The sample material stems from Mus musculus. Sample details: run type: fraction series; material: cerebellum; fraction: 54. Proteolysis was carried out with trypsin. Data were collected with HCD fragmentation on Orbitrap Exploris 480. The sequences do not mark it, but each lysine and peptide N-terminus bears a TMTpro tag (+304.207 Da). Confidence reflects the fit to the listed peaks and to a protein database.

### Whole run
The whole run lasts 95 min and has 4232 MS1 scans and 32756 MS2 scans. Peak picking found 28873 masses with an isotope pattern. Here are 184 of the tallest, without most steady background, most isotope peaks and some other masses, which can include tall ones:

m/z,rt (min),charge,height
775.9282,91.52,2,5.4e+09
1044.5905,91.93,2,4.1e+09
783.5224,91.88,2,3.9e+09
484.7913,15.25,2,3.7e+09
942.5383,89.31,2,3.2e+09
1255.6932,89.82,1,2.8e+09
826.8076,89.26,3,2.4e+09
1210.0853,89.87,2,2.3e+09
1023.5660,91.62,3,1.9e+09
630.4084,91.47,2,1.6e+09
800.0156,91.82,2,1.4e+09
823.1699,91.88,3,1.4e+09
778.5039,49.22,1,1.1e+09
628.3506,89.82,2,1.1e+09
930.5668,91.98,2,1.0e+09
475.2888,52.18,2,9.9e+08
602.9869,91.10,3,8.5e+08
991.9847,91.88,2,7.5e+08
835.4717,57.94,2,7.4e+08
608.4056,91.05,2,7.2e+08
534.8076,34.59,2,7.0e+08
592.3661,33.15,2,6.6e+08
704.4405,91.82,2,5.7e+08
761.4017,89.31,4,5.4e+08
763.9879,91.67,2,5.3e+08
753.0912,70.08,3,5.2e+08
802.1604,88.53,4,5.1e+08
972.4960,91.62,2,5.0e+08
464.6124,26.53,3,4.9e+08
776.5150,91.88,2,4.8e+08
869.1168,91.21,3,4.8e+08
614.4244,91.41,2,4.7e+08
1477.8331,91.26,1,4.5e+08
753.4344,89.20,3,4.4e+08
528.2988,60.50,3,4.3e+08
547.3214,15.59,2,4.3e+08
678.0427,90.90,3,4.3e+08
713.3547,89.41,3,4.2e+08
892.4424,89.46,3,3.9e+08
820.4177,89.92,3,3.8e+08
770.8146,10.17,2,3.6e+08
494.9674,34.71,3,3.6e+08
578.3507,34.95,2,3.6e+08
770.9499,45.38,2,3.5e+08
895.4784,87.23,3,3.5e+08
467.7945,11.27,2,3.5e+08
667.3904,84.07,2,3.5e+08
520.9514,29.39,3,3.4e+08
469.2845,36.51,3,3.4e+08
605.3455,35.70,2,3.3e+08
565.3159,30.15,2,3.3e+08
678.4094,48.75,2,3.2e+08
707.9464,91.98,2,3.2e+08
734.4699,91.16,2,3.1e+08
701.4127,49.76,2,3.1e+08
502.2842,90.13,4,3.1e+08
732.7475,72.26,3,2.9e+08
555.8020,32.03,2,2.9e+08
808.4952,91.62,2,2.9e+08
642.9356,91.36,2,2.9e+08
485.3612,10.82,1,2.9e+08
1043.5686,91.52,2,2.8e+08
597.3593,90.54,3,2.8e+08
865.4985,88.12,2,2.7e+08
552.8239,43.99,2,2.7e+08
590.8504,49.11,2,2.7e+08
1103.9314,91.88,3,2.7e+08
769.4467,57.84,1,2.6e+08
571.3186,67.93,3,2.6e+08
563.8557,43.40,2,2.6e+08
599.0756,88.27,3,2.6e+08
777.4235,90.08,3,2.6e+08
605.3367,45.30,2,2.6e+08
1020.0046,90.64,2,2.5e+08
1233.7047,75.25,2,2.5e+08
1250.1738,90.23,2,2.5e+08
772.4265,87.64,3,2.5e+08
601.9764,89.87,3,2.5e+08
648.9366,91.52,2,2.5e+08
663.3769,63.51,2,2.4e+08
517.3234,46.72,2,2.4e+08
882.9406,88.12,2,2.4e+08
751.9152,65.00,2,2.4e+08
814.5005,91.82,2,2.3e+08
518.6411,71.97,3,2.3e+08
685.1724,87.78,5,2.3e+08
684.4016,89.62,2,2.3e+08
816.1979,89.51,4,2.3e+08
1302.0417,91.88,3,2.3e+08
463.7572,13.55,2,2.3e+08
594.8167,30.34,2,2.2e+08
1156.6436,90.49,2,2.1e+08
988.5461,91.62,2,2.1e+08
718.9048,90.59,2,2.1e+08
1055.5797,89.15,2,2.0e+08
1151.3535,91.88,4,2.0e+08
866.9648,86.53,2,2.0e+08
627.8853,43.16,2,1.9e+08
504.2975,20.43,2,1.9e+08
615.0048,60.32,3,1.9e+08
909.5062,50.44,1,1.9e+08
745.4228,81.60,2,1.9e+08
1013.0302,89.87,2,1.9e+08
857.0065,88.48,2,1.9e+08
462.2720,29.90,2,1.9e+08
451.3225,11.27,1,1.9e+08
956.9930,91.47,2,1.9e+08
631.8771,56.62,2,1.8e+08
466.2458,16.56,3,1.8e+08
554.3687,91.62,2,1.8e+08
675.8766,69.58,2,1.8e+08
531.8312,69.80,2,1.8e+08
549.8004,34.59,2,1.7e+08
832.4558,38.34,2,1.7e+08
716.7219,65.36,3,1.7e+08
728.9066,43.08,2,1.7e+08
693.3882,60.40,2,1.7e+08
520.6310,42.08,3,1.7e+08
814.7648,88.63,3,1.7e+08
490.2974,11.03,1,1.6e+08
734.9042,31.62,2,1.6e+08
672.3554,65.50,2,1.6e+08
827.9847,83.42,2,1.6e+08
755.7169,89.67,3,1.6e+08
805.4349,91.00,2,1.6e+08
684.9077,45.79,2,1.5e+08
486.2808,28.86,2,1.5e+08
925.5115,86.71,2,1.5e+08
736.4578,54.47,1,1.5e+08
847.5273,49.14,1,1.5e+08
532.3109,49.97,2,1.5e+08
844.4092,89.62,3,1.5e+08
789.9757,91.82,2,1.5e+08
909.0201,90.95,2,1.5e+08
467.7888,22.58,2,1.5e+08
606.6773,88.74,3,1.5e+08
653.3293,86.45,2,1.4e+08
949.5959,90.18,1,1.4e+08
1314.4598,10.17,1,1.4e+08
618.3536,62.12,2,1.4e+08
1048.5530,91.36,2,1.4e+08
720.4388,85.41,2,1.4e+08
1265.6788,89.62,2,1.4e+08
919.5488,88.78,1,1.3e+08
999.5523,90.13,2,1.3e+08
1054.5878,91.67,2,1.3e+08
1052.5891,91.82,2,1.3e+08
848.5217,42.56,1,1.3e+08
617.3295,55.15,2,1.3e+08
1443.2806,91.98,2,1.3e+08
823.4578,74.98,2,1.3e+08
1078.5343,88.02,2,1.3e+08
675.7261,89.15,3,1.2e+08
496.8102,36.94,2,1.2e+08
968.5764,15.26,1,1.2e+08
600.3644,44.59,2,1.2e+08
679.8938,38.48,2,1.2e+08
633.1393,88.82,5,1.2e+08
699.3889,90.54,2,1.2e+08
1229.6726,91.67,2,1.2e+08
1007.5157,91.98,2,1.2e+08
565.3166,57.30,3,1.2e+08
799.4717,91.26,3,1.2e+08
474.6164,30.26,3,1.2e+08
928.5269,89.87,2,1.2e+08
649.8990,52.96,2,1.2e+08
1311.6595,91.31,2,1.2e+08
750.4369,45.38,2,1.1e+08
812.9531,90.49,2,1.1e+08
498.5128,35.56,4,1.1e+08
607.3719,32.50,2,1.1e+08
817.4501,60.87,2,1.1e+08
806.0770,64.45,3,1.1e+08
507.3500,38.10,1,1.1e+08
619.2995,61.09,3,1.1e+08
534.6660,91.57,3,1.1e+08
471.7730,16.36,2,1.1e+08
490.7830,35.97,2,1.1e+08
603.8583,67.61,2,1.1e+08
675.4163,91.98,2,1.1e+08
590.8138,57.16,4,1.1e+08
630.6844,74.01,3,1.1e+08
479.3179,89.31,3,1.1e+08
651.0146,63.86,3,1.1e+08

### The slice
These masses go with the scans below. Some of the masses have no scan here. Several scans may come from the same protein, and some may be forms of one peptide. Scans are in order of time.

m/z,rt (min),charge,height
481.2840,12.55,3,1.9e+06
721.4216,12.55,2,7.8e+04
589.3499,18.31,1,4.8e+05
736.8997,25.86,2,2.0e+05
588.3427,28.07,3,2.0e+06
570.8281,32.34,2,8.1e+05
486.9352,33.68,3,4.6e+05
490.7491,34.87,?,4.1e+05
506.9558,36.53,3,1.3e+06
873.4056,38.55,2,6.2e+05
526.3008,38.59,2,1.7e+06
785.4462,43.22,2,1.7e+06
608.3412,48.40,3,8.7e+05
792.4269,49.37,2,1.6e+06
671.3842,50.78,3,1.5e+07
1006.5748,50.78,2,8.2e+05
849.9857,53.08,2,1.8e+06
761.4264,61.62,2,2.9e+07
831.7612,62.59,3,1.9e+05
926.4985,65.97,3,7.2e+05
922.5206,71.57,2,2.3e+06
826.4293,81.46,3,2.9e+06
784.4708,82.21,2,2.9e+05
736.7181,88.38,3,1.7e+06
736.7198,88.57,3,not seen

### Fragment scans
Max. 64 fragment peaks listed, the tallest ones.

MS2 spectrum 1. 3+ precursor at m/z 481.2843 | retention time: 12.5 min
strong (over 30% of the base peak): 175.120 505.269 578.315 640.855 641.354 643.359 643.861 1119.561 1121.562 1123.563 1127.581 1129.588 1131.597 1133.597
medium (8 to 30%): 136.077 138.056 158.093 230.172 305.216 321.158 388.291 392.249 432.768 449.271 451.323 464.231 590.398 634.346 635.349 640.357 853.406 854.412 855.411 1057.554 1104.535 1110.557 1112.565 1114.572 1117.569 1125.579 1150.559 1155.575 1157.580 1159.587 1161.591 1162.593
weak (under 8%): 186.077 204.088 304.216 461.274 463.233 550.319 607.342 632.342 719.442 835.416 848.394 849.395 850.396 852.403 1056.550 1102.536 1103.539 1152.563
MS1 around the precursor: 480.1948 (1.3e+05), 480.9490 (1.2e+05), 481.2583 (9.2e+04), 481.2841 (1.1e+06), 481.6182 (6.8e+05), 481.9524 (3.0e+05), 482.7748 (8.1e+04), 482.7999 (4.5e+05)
Proposed peptide: SGEQERK
Confidence: good
Other candidates: none close
Protein: Hepatic and glial cell adhesion molecule (Hepacam, Q640R3)
Peaks accounted for:
451.32  y1
304.22  y2++
432.77  y4++
392.25  b1
449.27  b2
578.32  b3
835.42  b5
590.40  y2-NH3
719.44  y3-NH3
550.32  a3
305.22  whole tag

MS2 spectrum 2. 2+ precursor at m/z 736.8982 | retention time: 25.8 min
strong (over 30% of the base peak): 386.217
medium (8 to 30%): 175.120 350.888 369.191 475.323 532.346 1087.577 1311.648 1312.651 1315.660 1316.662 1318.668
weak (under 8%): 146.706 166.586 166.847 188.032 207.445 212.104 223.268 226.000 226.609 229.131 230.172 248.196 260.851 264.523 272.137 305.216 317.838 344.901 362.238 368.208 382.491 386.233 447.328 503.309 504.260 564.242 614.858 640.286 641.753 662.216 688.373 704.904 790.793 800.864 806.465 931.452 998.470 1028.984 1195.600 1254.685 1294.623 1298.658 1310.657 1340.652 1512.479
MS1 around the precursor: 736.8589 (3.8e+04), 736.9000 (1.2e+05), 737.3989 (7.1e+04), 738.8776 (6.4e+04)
Proposed peptide: GLGPSQQDPNR
Confidence: tentative
Other candidates: none close
Protein: Transient receptor potential cation channel subfamily V member 2 (Trpv2, Q9WTR1), if the peptide is right
Peaks accounted for:
175.12  y1
386.22  y3
998.47  y9
362.24  b1
475.32  b2
532.35  b3
1087.58  b8
272.14  y2-NH3
368.21  y3-H2O
369.19  y3-NH3
447.33  a2
212.10  int(PN)
305.22  whole tag

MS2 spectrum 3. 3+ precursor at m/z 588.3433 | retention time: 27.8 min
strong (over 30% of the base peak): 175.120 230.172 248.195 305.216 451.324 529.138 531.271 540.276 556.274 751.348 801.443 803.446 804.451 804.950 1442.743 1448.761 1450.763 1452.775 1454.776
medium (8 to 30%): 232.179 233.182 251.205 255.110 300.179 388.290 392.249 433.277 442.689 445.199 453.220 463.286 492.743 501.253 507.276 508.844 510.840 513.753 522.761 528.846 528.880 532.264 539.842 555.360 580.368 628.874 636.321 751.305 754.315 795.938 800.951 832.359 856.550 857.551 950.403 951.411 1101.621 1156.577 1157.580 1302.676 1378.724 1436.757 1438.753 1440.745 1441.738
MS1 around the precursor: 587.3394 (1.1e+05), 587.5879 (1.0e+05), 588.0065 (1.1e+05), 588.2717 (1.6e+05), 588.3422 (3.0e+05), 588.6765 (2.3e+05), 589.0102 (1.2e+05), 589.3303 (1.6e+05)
Proposed peptide: SDEDKEK
Confidence: good
Other candidates: none close
Protein: Eukaryotic translation initiation factor 4 gamma 2 (Eif4g2, Q62448)
Peaks accounted for:
451.32  y1
580.37  y2
628.87  y5++
392.25  b1
507.28  b2
636.32  b3
751.35  b4
305.22  whole tag

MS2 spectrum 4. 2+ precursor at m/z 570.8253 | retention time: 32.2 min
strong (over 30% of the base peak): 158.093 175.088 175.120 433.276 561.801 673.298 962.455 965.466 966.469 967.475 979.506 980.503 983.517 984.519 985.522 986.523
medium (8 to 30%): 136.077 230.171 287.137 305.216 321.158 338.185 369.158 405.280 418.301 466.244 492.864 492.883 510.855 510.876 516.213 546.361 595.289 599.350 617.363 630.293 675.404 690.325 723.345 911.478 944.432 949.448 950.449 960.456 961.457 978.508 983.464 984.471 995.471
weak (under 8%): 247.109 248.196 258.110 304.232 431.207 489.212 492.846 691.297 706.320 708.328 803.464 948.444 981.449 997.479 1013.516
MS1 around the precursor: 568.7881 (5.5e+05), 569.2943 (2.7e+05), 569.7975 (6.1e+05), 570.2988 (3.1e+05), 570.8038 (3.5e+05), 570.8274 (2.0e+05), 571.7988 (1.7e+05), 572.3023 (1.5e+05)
Proposed peptide: QIEAGYR
Confidence: tentative
Other candidates: none close
Protein: Phosphatidylinositol-3,5-bisphosphate 3-phosphatase MTMR4 (Mtmr4, Q91XS1), if the peptide is right
Peaks accounted for:
175.12  y1
338.19  y2
466.24  y4
595.29  y5
433.28  b1
546.36  b2
675.40  b3
803.46  b5
158.09  y1-NH3
321.16  y2-NH3
405.28  a1
258.11  int(EAG)
136.08  imm. Y
305.22  whole tag

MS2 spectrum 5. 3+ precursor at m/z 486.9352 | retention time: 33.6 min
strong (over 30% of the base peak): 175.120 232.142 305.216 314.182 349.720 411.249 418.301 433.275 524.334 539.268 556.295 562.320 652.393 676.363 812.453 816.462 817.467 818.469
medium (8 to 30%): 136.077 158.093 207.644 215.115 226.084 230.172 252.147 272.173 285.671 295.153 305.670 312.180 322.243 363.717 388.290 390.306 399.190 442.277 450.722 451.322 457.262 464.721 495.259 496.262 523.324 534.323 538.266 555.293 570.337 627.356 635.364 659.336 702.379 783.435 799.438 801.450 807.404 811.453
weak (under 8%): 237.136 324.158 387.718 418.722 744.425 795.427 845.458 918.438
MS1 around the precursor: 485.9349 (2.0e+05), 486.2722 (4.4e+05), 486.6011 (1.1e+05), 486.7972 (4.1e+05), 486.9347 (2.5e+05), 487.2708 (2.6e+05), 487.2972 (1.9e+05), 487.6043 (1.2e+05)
Proposed peptide: QENMQLVHR
Confidence: firm
Other candidates: none close
Protein: Rab11 family-interacting protein 4 (Rab11fip4, Q8BQP8)
Peaks accounted for:
175.12  y1
312.18  y2
411.25  y3
524.33  y4
652.39  y5
783.44  y6
433.28  b1
562.32  b2
676.36  b3
807.40  b4
158.09  y1-NH3
295.15  y2-NH3
635.36  y5-NH3
659.34  b3-NH3
918.44  b5-NH3
534.32  a2
305.22  whole tag

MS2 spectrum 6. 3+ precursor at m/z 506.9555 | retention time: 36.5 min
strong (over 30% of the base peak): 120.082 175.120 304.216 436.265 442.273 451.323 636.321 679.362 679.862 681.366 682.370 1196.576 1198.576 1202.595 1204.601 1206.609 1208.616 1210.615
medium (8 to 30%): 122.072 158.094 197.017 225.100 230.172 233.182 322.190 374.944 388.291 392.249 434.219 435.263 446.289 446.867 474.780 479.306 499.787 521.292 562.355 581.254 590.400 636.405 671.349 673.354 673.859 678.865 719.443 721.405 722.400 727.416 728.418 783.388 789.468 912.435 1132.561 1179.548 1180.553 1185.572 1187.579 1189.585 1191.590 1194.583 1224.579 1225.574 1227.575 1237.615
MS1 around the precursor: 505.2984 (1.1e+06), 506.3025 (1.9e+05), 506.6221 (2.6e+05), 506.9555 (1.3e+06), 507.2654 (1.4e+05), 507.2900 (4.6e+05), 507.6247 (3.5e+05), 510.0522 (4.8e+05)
Proposed peptide: SEDFEKR
Confidence: firm
Other candidates: none close
Protein: Small conductance calcium-activated potassium channel protein 2 (Kcnn2, P58390)
Peaks accounted for:
175.12  y1
304.22  y2++
442.27  y4++
499.79  y5++
392.25  b1
521.29  b2
636.32  b3
783.39  b4
912.44  b5
158.09  y1-NH3
590.40  y2-NH3
719.44  y3-NH3
120.08  imm. F

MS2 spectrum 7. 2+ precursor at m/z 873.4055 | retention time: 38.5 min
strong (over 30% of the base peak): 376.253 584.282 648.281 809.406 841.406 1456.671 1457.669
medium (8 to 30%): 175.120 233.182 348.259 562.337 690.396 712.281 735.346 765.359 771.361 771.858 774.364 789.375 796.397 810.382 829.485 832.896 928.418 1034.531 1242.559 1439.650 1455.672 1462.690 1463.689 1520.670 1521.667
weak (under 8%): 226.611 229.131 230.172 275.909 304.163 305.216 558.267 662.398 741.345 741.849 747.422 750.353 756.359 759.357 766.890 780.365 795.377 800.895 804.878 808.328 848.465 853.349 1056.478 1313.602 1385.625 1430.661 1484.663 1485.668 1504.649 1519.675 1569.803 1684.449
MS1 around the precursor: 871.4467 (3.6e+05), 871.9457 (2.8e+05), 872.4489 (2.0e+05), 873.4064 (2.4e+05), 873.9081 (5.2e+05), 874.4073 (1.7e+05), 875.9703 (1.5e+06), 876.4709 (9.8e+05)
Proposed peptide: AWQGTADGGM(ox)M(ox)ER
Confidence: firm
Other candidates: none close
Protein: Scaffold attachment factor B1 (Safb, D3YXK2)
Peaks accounted for:
175.12  y1
304.16  y2
712.28  y6
376.25  b1
562.34  b2
690.40  b3
747.42  b4
848.47  b5
1034.53  b7
648.28  y6-CH4SO
348.26  a1
662.40  a3
841.41  parent-CH4SO++
305.22  whole tag

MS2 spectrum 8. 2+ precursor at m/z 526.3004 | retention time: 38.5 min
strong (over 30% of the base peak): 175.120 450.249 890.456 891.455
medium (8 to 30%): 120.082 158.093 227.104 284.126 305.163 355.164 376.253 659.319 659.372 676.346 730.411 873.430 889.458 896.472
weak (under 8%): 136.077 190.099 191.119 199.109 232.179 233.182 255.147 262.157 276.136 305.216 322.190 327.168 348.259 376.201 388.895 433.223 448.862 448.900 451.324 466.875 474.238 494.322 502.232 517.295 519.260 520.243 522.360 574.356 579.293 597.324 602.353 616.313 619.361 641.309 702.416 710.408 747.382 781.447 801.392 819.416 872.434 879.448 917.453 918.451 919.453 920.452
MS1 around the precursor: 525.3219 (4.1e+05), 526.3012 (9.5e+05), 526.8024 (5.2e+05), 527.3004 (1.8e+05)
Proposed peptide: APEGAFR
Confidence: firm
Other candidates: none close
Protein: BMS1 homolog, ribosome assembly protein (Yeast) (Bms1, Q6PGF5)
Peaks accounted for:
175.12  y1
322.19  y2
450.25  y4
579.29  y5
676.35  y6
376.25  b1
602.35  b3
659.37  b4
730.41  b5
158.09  y1-NH3
305.16  y2-NH3
376.20  y3-NH3
433.22  y4-NH3
659.32  y6-NH3
348.26  a1
574.36  a3
702.42  a5
517.30  parent-H2O++
276.14  int(GAF)
284.13  int(PEG)
355.16  int(PEGA)
502.23  int(PEGAF)
120.08  imm. F
305.22  whole tag

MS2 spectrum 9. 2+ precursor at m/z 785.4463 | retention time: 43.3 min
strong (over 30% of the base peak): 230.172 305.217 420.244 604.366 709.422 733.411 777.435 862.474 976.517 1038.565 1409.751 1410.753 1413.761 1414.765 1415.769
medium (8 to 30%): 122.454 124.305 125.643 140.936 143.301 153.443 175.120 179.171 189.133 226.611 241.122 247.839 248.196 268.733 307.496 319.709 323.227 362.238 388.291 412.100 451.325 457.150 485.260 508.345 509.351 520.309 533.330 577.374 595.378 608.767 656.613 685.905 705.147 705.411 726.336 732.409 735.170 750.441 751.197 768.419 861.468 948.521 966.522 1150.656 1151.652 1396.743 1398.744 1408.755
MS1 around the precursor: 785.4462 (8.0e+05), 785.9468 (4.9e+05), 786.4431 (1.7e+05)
Proposed peptide: DLAEQNSGK
Confidence: firm
Other candidates: none close
Protein: VWFA and cache domain-containing protein 1 (Cachd1, Q6PDJ1)
Peaks accounted for:
451.33  y1
508.35  y2
595.38  y3
709.42  y4
966.52  y6
1150.66  y8
420.24  b1
533.33  b2
604.37  b3
733.41  b4
861.47  b5
948.52  y6-H2O
705.41  a4
305.22  whole tag

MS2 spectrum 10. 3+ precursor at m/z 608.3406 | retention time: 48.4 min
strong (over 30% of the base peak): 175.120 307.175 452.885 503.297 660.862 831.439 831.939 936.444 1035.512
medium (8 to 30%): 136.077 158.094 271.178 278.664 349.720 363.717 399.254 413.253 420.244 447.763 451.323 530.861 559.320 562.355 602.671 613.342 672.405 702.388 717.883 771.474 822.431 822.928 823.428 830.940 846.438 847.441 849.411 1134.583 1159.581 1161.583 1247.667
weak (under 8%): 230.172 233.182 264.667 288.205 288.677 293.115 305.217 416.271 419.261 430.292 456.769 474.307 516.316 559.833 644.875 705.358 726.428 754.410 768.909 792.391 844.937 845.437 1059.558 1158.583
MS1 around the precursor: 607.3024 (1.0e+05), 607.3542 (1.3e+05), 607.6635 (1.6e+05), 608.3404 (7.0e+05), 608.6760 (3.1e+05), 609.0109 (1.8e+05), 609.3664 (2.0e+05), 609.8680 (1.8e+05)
Proposed peptide: DRLVVSGSSDNTIR
Confidence: firm
Other candidates: none close
Protein: F-box/WD repeat-containing protein 1A (Btrc, Q3ULA2) (or a close relative)
Peaks accounted for:
175.12  y1
288.21  y2
503.30  y4
705.36  y6
792.39  y7
849.41  y8
936.44  y9
1035.51  y10
1134.58  y11
1247.67  y12
702.39  y13++
420.24  b1
288.68  b2++
516.32  b7++
559.83  b8++
660.86  b10++
717.88  b11++
158.09  y1-NH3
271.18  y2-NH3
559.32  b2-NH3
672.41  b3-NH3
771.47  b4-NH3
602.67  parent-NH3+++
305.22  whole tag

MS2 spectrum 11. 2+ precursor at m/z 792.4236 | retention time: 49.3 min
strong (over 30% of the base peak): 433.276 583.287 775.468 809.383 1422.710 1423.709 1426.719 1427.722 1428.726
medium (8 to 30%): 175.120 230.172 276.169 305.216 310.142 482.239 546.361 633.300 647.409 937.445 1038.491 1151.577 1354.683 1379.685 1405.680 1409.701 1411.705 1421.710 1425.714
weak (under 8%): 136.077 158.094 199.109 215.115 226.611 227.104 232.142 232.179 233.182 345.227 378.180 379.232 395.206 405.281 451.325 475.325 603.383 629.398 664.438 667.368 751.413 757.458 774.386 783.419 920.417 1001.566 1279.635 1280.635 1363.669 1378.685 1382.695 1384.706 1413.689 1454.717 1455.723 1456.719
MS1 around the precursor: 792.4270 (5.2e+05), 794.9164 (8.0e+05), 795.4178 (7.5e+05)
Proposed peptide: QLTQPETSYGR
Confidence: firm
Other candidates: none close
Protein: Drebrin-like protein (Dbnl, Q62418)
Peaks accounted for:
175.12  y1
232.14  y2
395.21  y3
482.24  y4
583.29  y5
809.38  y7
937.45  y8
1038.49  y9
1151.58  y10
433.28  b1
546.36  b2
647.41  b3
775.47  b4
1001.57  b6
158.09  y1-NH3
215.12  y2-NH3
378.18  y3-NH3
920.42  y8-NH3
629.40  b3-H2O
757.46  b4-H2O
405.28  a1
783.42  parent-H2O++
136.08  imm. Y
305.22  whole tag

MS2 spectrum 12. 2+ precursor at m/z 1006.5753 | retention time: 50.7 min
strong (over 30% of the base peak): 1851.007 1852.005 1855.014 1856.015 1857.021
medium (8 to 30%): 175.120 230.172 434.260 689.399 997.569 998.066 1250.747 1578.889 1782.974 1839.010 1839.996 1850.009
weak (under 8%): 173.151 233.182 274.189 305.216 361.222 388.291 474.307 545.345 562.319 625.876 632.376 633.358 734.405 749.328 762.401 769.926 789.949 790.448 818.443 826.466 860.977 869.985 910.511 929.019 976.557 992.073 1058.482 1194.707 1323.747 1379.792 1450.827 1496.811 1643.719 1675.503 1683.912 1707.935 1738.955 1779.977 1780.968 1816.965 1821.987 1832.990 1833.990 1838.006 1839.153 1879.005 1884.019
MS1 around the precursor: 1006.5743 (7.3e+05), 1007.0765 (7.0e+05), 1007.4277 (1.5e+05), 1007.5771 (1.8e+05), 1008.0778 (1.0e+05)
Proposed peptide: EQAEKEGSALSVR
Confidence: firm
Other candidates: none close
Protein: ATP-sensitive inward rectifier potassium channel 10 (Kcnj10, Q9JM63)
Peaks accounted for:
175.12  y1
274.19  y2
361.22  y3
474.31  y4
545.35  y5
632.38  y6
689.40  y7
818.44  y8
1250.75  y9
625.88  y9++
1379.79  y10
1450.83  y11
1578.89  y12
789.95  y12++
434.26  b1
562.32  b2
633.36  b3
762.40  b4
1194.71  b5
1323.75  b6
734.41  b8++
769.93  b9++
826.47  b10++
1738.96  b11
869.99  b11++
860.98  b11-H2O++
910.51  b12-H2O++
997.57  parent-H2O++
998.07  parent-NH3++
305.22  whole tag
790.45  y12++ isotope

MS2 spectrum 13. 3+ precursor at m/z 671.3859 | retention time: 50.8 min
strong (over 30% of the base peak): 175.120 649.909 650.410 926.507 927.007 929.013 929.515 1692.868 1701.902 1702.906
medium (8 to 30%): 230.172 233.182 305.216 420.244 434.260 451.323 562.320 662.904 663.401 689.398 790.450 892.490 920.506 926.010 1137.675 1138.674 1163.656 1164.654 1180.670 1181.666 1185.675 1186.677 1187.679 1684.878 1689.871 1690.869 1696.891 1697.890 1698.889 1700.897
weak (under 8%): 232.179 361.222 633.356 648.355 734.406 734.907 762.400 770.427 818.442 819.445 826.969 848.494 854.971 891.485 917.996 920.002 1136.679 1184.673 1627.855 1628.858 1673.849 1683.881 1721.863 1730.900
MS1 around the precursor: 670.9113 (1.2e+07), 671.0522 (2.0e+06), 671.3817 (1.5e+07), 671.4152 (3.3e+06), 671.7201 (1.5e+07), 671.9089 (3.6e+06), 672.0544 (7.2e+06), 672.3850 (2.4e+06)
The same neutral mass as scan 12, in a different charge state and at about the same time. Recurring here: scan 12's b2, b3, b4, b8++, y1, y3, y7 and y8.
Proposed peptide: EQAEKEGSALSVR
Confidence: good
Other candidates: none close
Protein: ATP-sensitive inward rectifier potassium channel 10 (Kcnj10, Q9JM63)
Peaks accounted for:
175.12  y1
361.22  y3
689.40  y7
818.44  y8
434.26  b1
562.32  b2
633.36  b3
762.40  b4
734.41  b8++
305.22  whole tag
734.91  b8++ isotope
819.45  y8 isotope

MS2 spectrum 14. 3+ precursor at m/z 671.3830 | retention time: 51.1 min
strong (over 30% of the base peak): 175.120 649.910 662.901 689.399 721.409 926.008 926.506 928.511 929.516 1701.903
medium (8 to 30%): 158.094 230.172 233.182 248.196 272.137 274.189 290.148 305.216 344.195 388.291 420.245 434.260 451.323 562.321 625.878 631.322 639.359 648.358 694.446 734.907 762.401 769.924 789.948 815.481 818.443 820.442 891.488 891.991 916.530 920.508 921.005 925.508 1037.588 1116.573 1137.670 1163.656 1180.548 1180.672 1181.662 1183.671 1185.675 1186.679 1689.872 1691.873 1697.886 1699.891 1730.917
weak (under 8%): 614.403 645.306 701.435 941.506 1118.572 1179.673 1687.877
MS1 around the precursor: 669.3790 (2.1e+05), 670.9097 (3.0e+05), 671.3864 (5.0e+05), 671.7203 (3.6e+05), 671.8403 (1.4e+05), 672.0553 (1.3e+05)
The same precursor as scan 13 and at about the same time. Shared peaks include scan 13's b1, b2, b4, y1, y7 and y8.
Proposed peptide: EQAEKEGSALSVR
Confidence: firm
Other candidates: none close
Protein: ATP-sensitive inward rectifier potassium channel 10 (Kcnj10, Q9JM63)
Peaks accounted for:
175.12  y1
274.19  y2
689.40  y7
818.44  y8
625.88  y9++
789.95  y12++
434.26  b1
562.32  b2
762.40  b4
769.92  b9++
158.09  y1-NH3
344.20  y3-NH3
305.22  whole tag

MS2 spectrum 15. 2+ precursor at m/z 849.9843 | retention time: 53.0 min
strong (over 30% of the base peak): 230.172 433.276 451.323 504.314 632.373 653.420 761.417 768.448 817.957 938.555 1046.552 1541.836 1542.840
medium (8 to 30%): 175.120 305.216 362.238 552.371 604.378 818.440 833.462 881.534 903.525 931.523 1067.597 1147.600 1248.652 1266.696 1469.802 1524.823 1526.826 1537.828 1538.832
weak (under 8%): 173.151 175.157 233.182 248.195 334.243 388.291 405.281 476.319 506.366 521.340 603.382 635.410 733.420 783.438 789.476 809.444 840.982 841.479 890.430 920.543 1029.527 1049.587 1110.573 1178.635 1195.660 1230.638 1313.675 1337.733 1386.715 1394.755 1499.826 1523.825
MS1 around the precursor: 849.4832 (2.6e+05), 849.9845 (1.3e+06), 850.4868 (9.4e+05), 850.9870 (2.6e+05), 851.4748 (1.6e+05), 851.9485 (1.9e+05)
Proposed peptide: GAAQEGLDTTK
Confidence: firm
Other candidates: none close
Protein: Perilipin-4 (Plin4, A0A571BEC9)
Peaks accounted for:
451.32  y1
552.37  y2
653.42  y3
768.45  y4
881.53  y5
938.56  y6
1067.60  y7
1195.66  y8
1266.70  y9
1337.73  y10
362.24  b1
433.28  b2
504.31  b3
632.37  b4
761.42  b5
818.44  b6
931.52  b7
1046.55  b8
1147.60  b9
1248.65  b10
635.41  y3-H2O
920.54  y6-H2O
1049.59  y7-H2O
1178.64  y8-NH3
1029.53  b8-NH3
1230.64  b10-H2O
334.24  a1
405.28  a2
476.32  a3
604.38  a4
733.42  a5
903.53  a7
840.98  parent-H2O++
841.48  parent-NH3++
305.22  whole tag

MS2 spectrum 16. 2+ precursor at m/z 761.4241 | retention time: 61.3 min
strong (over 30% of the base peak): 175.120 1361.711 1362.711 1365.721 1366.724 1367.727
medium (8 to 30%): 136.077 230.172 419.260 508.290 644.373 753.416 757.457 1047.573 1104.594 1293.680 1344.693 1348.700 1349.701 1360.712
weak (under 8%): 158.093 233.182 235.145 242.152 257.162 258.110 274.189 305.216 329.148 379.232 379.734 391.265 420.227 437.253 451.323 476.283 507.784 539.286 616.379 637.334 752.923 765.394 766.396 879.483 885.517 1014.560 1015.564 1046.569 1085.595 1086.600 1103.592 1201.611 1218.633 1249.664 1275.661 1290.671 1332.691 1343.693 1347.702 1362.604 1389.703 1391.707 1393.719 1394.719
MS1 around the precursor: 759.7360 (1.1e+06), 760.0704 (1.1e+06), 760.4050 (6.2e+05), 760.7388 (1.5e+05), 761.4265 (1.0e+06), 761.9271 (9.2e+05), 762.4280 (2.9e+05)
Proposed peptide: NGPALQEAYVR
Confidence: firm
Other candidates: none close
Protein: Drebrin-like protein (Dbnl, Q62418)
Peaks accounted for:
175.12  y1
274.19  y2
437.25  y3
508.29  y4
637.33  y5
765.39  y6
1046.57  y9
1103.59  y10
419.26  b1
476.28  b2
644.37  b4
757.46  b5
885.52  b6
1014.56  b7
1085.60  b8
158.09  y1-NH3
257.16  y2-NH3
420.23  y3-NH3
391.27  a1
616.38  a4
329.15  int(QEA)
539.29  int(PALQE)
136.08  imm. Y
305.22  whole tag
1015.56  b7 isotope

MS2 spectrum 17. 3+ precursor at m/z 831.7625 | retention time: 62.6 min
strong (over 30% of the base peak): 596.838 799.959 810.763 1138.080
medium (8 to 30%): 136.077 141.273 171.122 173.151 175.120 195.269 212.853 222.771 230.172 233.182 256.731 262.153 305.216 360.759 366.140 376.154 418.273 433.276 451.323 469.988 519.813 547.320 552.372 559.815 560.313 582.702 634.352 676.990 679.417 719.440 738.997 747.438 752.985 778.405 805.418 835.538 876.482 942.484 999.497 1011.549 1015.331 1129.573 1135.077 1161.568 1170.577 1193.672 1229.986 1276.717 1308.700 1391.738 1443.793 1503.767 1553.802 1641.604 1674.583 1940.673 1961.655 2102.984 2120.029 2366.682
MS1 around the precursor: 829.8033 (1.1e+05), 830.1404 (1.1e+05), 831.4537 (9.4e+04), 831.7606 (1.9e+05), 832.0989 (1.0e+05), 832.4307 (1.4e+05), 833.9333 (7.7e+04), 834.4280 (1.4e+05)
Proposed peptide: QNSLEYM(ox)DQNDDRLK
Confidence: firm
Other candidates: none close
Protein: Hepatic and glial cell adhesion molecule (Hepacam, Q640R3)
Peaks accounted for:
451.32  y1
360.76  y3++
835.54  y4
418.27  y4++
596.84  y7++
433.28  b1
547.32  b2
634.35  b3
747.44  b4
876.48  b5
1553.80  y10-CH4SO
719.44  a4
136.08  imm. Y
305.22  whole tag

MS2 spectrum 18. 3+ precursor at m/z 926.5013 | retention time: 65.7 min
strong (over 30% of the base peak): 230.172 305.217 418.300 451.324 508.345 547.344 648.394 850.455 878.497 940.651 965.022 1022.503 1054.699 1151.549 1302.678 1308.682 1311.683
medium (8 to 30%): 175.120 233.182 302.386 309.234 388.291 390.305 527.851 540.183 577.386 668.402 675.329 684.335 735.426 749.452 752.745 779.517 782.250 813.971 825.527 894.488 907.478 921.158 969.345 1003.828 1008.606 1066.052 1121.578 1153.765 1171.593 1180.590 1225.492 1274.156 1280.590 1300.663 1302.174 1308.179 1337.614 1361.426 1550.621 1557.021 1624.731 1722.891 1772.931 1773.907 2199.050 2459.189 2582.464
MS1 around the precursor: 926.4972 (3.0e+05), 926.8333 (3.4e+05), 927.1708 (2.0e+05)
Proposed peptide: LETSDGDEEGSAEVNKGK
Confidence: firm
Other candidates: none close
Protein: Transient receptor potential cation channel subfamily V member 2 (Trpv2, Q9WTR1)
Peaks accounted for:
451.32  y1
508.35  y2
940.65  y3
1054.70  y4
527.85  y4++
1153.77  y5
577.39  y5++
749.45  y9++
813.97  y10++
878.50  y11++
1180.59  y17++
418.30  b1
547.34  b2
648.39  b3
735.43  b4
850.46  b5
907.48  b6
1022.50  b7
1151.55  b8
1280.59  b9
1337.61  b10
1624.73  b13
1171.59  y17-H2O++
390.31  a1
305.22  whole tag

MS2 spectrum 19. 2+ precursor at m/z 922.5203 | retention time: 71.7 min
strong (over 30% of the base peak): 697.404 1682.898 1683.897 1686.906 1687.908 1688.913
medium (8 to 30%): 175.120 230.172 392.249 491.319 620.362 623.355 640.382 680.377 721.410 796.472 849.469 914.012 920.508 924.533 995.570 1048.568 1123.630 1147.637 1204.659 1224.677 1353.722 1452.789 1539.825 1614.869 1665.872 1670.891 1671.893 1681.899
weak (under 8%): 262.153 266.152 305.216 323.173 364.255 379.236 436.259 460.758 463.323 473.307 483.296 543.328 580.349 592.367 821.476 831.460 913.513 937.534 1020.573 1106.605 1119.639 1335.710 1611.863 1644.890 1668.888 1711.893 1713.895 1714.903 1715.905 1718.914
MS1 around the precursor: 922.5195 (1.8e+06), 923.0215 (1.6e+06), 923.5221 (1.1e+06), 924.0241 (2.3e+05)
Proposed peptide: SVETQAQVGPPALSR
Confidence: firm
Other candidates: none close
Protein: Conserved oligomeric Golgi complex subunit 1 (Cog1, Q9Z160)
Peaks accounted for:
175.12  y1
262.15  y2
543.33  y5
640.38  y6
697.40  y7
796.47  y8
924.53  y9
995.57  y10
1123.63  y11
1224.68  y12
1353.72  y13
1452.79  y14
392.25  b1
491.32  b2
620.36  b3
721.41  b4
849.47  b5
920.51  b6
1048.57  b7
1147.64  b8
1204.66  b9
623.36  y6-NH3
680.38  y7-NH3
1106.61  y11-NH3
1335.71  y13-H2O
473.31  b2-H2O
831.46  b5-H2O
364.26  a1
463.32  a2
592.37  a3
821.48  a5
1020.57  a7
1119.64  a8
913.51  parent-H2O++
914.01  parent-NH3++
266.15  int(PPA)
323.17  int(GPPA)
379.24  int(PPAL)
305.22  whole tag

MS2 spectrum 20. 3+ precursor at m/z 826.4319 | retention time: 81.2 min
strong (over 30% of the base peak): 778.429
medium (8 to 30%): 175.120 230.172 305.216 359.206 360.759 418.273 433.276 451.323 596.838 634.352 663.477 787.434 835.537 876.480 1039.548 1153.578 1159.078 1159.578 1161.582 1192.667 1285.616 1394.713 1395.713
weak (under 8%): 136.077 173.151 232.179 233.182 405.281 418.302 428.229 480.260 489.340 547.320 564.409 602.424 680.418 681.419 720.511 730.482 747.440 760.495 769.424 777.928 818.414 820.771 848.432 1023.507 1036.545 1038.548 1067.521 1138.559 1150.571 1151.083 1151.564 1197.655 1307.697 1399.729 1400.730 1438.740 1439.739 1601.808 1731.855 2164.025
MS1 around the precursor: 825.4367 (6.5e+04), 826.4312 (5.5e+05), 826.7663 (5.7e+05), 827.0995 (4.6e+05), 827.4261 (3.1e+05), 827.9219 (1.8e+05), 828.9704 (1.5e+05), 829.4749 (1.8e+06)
Relative to scan 17, the neutral mass is about 15.99 Da lighter. The peaks in common include that scan's b3, b4, b5, y1, y3++, y4, y4++ and y7++.
Proposed peptide: QNSLEYMDQNDDRLK
Confidence: firm
Other candidates: none close
Protein: Hepatic and glial cell adhesion molecule (Hepacam, Q640R3)
Peaks accounted for:
451.32  y1
564.41  y2
720.51  y3
360.76  y3++
835.54  y4
418.27  y4++
1192.67  y7
596.84  y7++
1307.70  y8
1438.74  y9
1601.81  y10
433.28  b1
547.32  b2
634.35  b3
747.44  b4
876.48  b5
1039.55  b6
1285.62  b8
405.28  a1
136.08  imm. Y
305.22  whole tag
1439.74  y9 isotope

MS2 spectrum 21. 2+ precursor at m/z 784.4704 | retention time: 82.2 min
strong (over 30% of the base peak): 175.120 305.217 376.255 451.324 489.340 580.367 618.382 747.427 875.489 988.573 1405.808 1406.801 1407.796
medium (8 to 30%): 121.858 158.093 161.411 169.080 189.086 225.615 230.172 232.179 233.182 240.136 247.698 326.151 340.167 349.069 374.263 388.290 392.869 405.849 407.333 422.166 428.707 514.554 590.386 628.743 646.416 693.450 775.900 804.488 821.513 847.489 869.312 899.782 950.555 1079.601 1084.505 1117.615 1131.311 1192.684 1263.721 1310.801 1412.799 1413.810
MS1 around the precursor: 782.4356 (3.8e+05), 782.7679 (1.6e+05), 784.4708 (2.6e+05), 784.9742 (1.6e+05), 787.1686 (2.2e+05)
Proposed peptide: LAEEQLEK
Confidence: tentative
Other candidates: ALEELQEK - speculative; LAEELQEK - speculative
Peaks accounted for under the best match:
451.32  y1
580.37  y2
693.45  y3
821.51  y4
950.56  y5
1079.60  y6
489.34  b2
618.38  b3
747.43  b4
875.49  b5
988.57  b6
1117.62  b7
804.49  y4-NH3
590.39  a3
847.49  a5
305.22  whole tag

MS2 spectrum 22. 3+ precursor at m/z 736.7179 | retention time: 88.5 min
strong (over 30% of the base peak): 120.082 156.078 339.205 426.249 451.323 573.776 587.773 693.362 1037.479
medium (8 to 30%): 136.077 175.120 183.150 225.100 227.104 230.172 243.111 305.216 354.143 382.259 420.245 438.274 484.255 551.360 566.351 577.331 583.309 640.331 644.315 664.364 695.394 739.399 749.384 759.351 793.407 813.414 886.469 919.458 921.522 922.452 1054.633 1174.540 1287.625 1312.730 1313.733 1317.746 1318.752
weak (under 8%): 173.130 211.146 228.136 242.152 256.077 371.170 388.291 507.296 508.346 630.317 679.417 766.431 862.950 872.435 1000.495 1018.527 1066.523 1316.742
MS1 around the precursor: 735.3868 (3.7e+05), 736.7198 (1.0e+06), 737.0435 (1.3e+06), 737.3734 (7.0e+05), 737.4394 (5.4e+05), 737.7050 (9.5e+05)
Proposed peptide: NSASEEDHLPLQVLQSH
Confidence: firm
Other candidates: none close
Protein: Transient receptor potential cation channel subfamily V member 2 (Trpv2, Q9WTR1)
Peaks accounted for:
156.08  y1
243.11  y2
371.17  y3
484.26  y4
921.52  y8
577.33  b3
664.36  b4
793.41  b5
922.45  b6
1037.48  b7
1174.54  b8
587.77  b8++
1287.63  b9
644.32  b9++
749.38  b11++
813.41  b12++
862.95  b13++
225.10  y2-H2O
354.14  y3-NH3
1018.53  b16-NH3++
183.15  int(LP-CO)
211.15  int(LP)
228.14  int(QV)
242.15  int(LQ)
339.21  int(PLQ)
438.27  int(PLQV)
551.36  int(PLQVL)
679.42  int(PLQVLQ)
305.22  whole tag

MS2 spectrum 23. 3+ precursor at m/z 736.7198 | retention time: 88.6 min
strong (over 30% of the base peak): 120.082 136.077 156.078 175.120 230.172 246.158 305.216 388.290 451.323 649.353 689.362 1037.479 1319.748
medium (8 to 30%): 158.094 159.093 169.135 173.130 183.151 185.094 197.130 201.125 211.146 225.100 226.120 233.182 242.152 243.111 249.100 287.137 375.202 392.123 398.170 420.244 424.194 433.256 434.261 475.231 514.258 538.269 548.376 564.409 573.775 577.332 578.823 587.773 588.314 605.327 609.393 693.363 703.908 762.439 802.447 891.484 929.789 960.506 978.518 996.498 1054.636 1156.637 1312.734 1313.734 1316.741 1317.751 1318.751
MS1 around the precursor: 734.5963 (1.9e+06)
The same precursor as scan 22 and at about the same time. Shared peaks include scan 22's b3, b7, b8++, y1 and y2.
Proposed peptide: NSASEEDHLPLQVLQSH
Confidence: good
Other candidates: none close
Protein: Transient receptor potential cation channel subfamily V member 2 (Trpv2, Q9WTR1)
Peaks accounted for:
156.08  y1
243.11  y2
577.33  b3
1037.48  b7
587.77  b8++
225.10  y2-H2O
305.22  whole tag

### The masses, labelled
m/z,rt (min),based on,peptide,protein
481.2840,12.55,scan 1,SGEQERK,Hepacam
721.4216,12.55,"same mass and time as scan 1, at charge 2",SGEQERK,Hepacam
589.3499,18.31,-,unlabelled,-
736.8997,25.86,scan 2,GLGPSQQDPNR (uncertain),"Trpv2, if the peptide is right"
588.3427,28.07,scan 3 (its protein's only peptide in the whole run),SDEDKEK,Eif4g2 (rests on one peptide)
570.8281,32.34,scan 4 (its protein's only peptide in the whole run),QIEAGYR (uncertain),"Mtmr4, if the peptide is right (rests on one peptide)"
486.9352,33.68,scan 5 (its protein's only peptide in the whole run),QENMQLVHR,Rab11fip4 (rests on one peptide)
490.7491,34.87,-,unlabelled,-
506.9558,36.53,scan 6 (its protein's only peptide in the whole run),SEDFEKR,Kcnn2 (rests on one peptide)
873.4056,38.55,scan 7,AWQGTADGGM(ox)M(ox)ER,Safb
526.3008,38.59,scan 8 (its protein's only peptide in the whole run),APEGAFR,Bms1 (rests on one peptide)
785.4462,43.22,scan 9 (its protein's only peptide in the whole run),DLAEQNSGK,Cachd1 (rests on one peptide)
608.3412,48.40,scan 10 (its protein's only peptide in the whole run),DRLVVSGSSDNTIR,Btrc (or a close relative) (rests on one peptide)
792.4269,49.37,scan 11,QLTQPETSYGR,Dbnl
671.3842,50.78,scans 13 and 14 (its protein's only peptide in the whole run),EQAEKEGSALSVR,Kcnj10 (rests on one peptide)
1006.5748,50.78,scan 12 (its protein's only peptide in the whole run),EQAEKEGSALSVR,Kcnj10 (rests on one peptide)
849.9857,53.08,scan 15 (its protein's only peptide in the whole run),GAAQEGLDTTK,Plin4 (rests on one peptide)
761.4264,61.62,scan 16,NGPALQEAYVR,Dbnl
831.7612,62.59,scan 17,QNSLEYM(ox)DQNDDRLK,Hepacam
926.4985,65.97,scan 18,LETSDGDEEGSAEVNKGK,Trpv2
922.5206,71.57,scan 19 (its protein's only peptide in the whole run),SVETQAQVGPPALSR,Cog1 (rests on one peptide)
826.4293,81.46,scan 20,QNSLEYMDQNDDRLK,Hepacam
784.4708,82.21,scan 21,LAEEQLEK (only a guess),-
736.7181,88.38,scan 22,NSASEEDHLPLQVLQSH,Trpv2
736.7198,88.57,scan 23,NSASEEDHLPLQVLQSH,Trpv2

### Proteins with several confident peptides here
- Scans 1, 17 and 20: 2 peptides of Hepatic and glial cell adhesion molecule (Hepacam, Q640R3). These scans cover residues 278-292 and 301-307 of its 418 residues.
- Scans 11 and 16: 2 peptides of Drebrin-like protein (Dbnl, Q62418). These scans cover residues 8-18 and 297-307 of its 436 residues.
- Scans 18, 22 and 23: 2 peptides of Transient receptor potential cation channel subfamily V member 2 (Trpv2, Q9WTR1). These scans cover residues 12-29 and 740-756 of its 756 residues. Scan 2 may belong here too.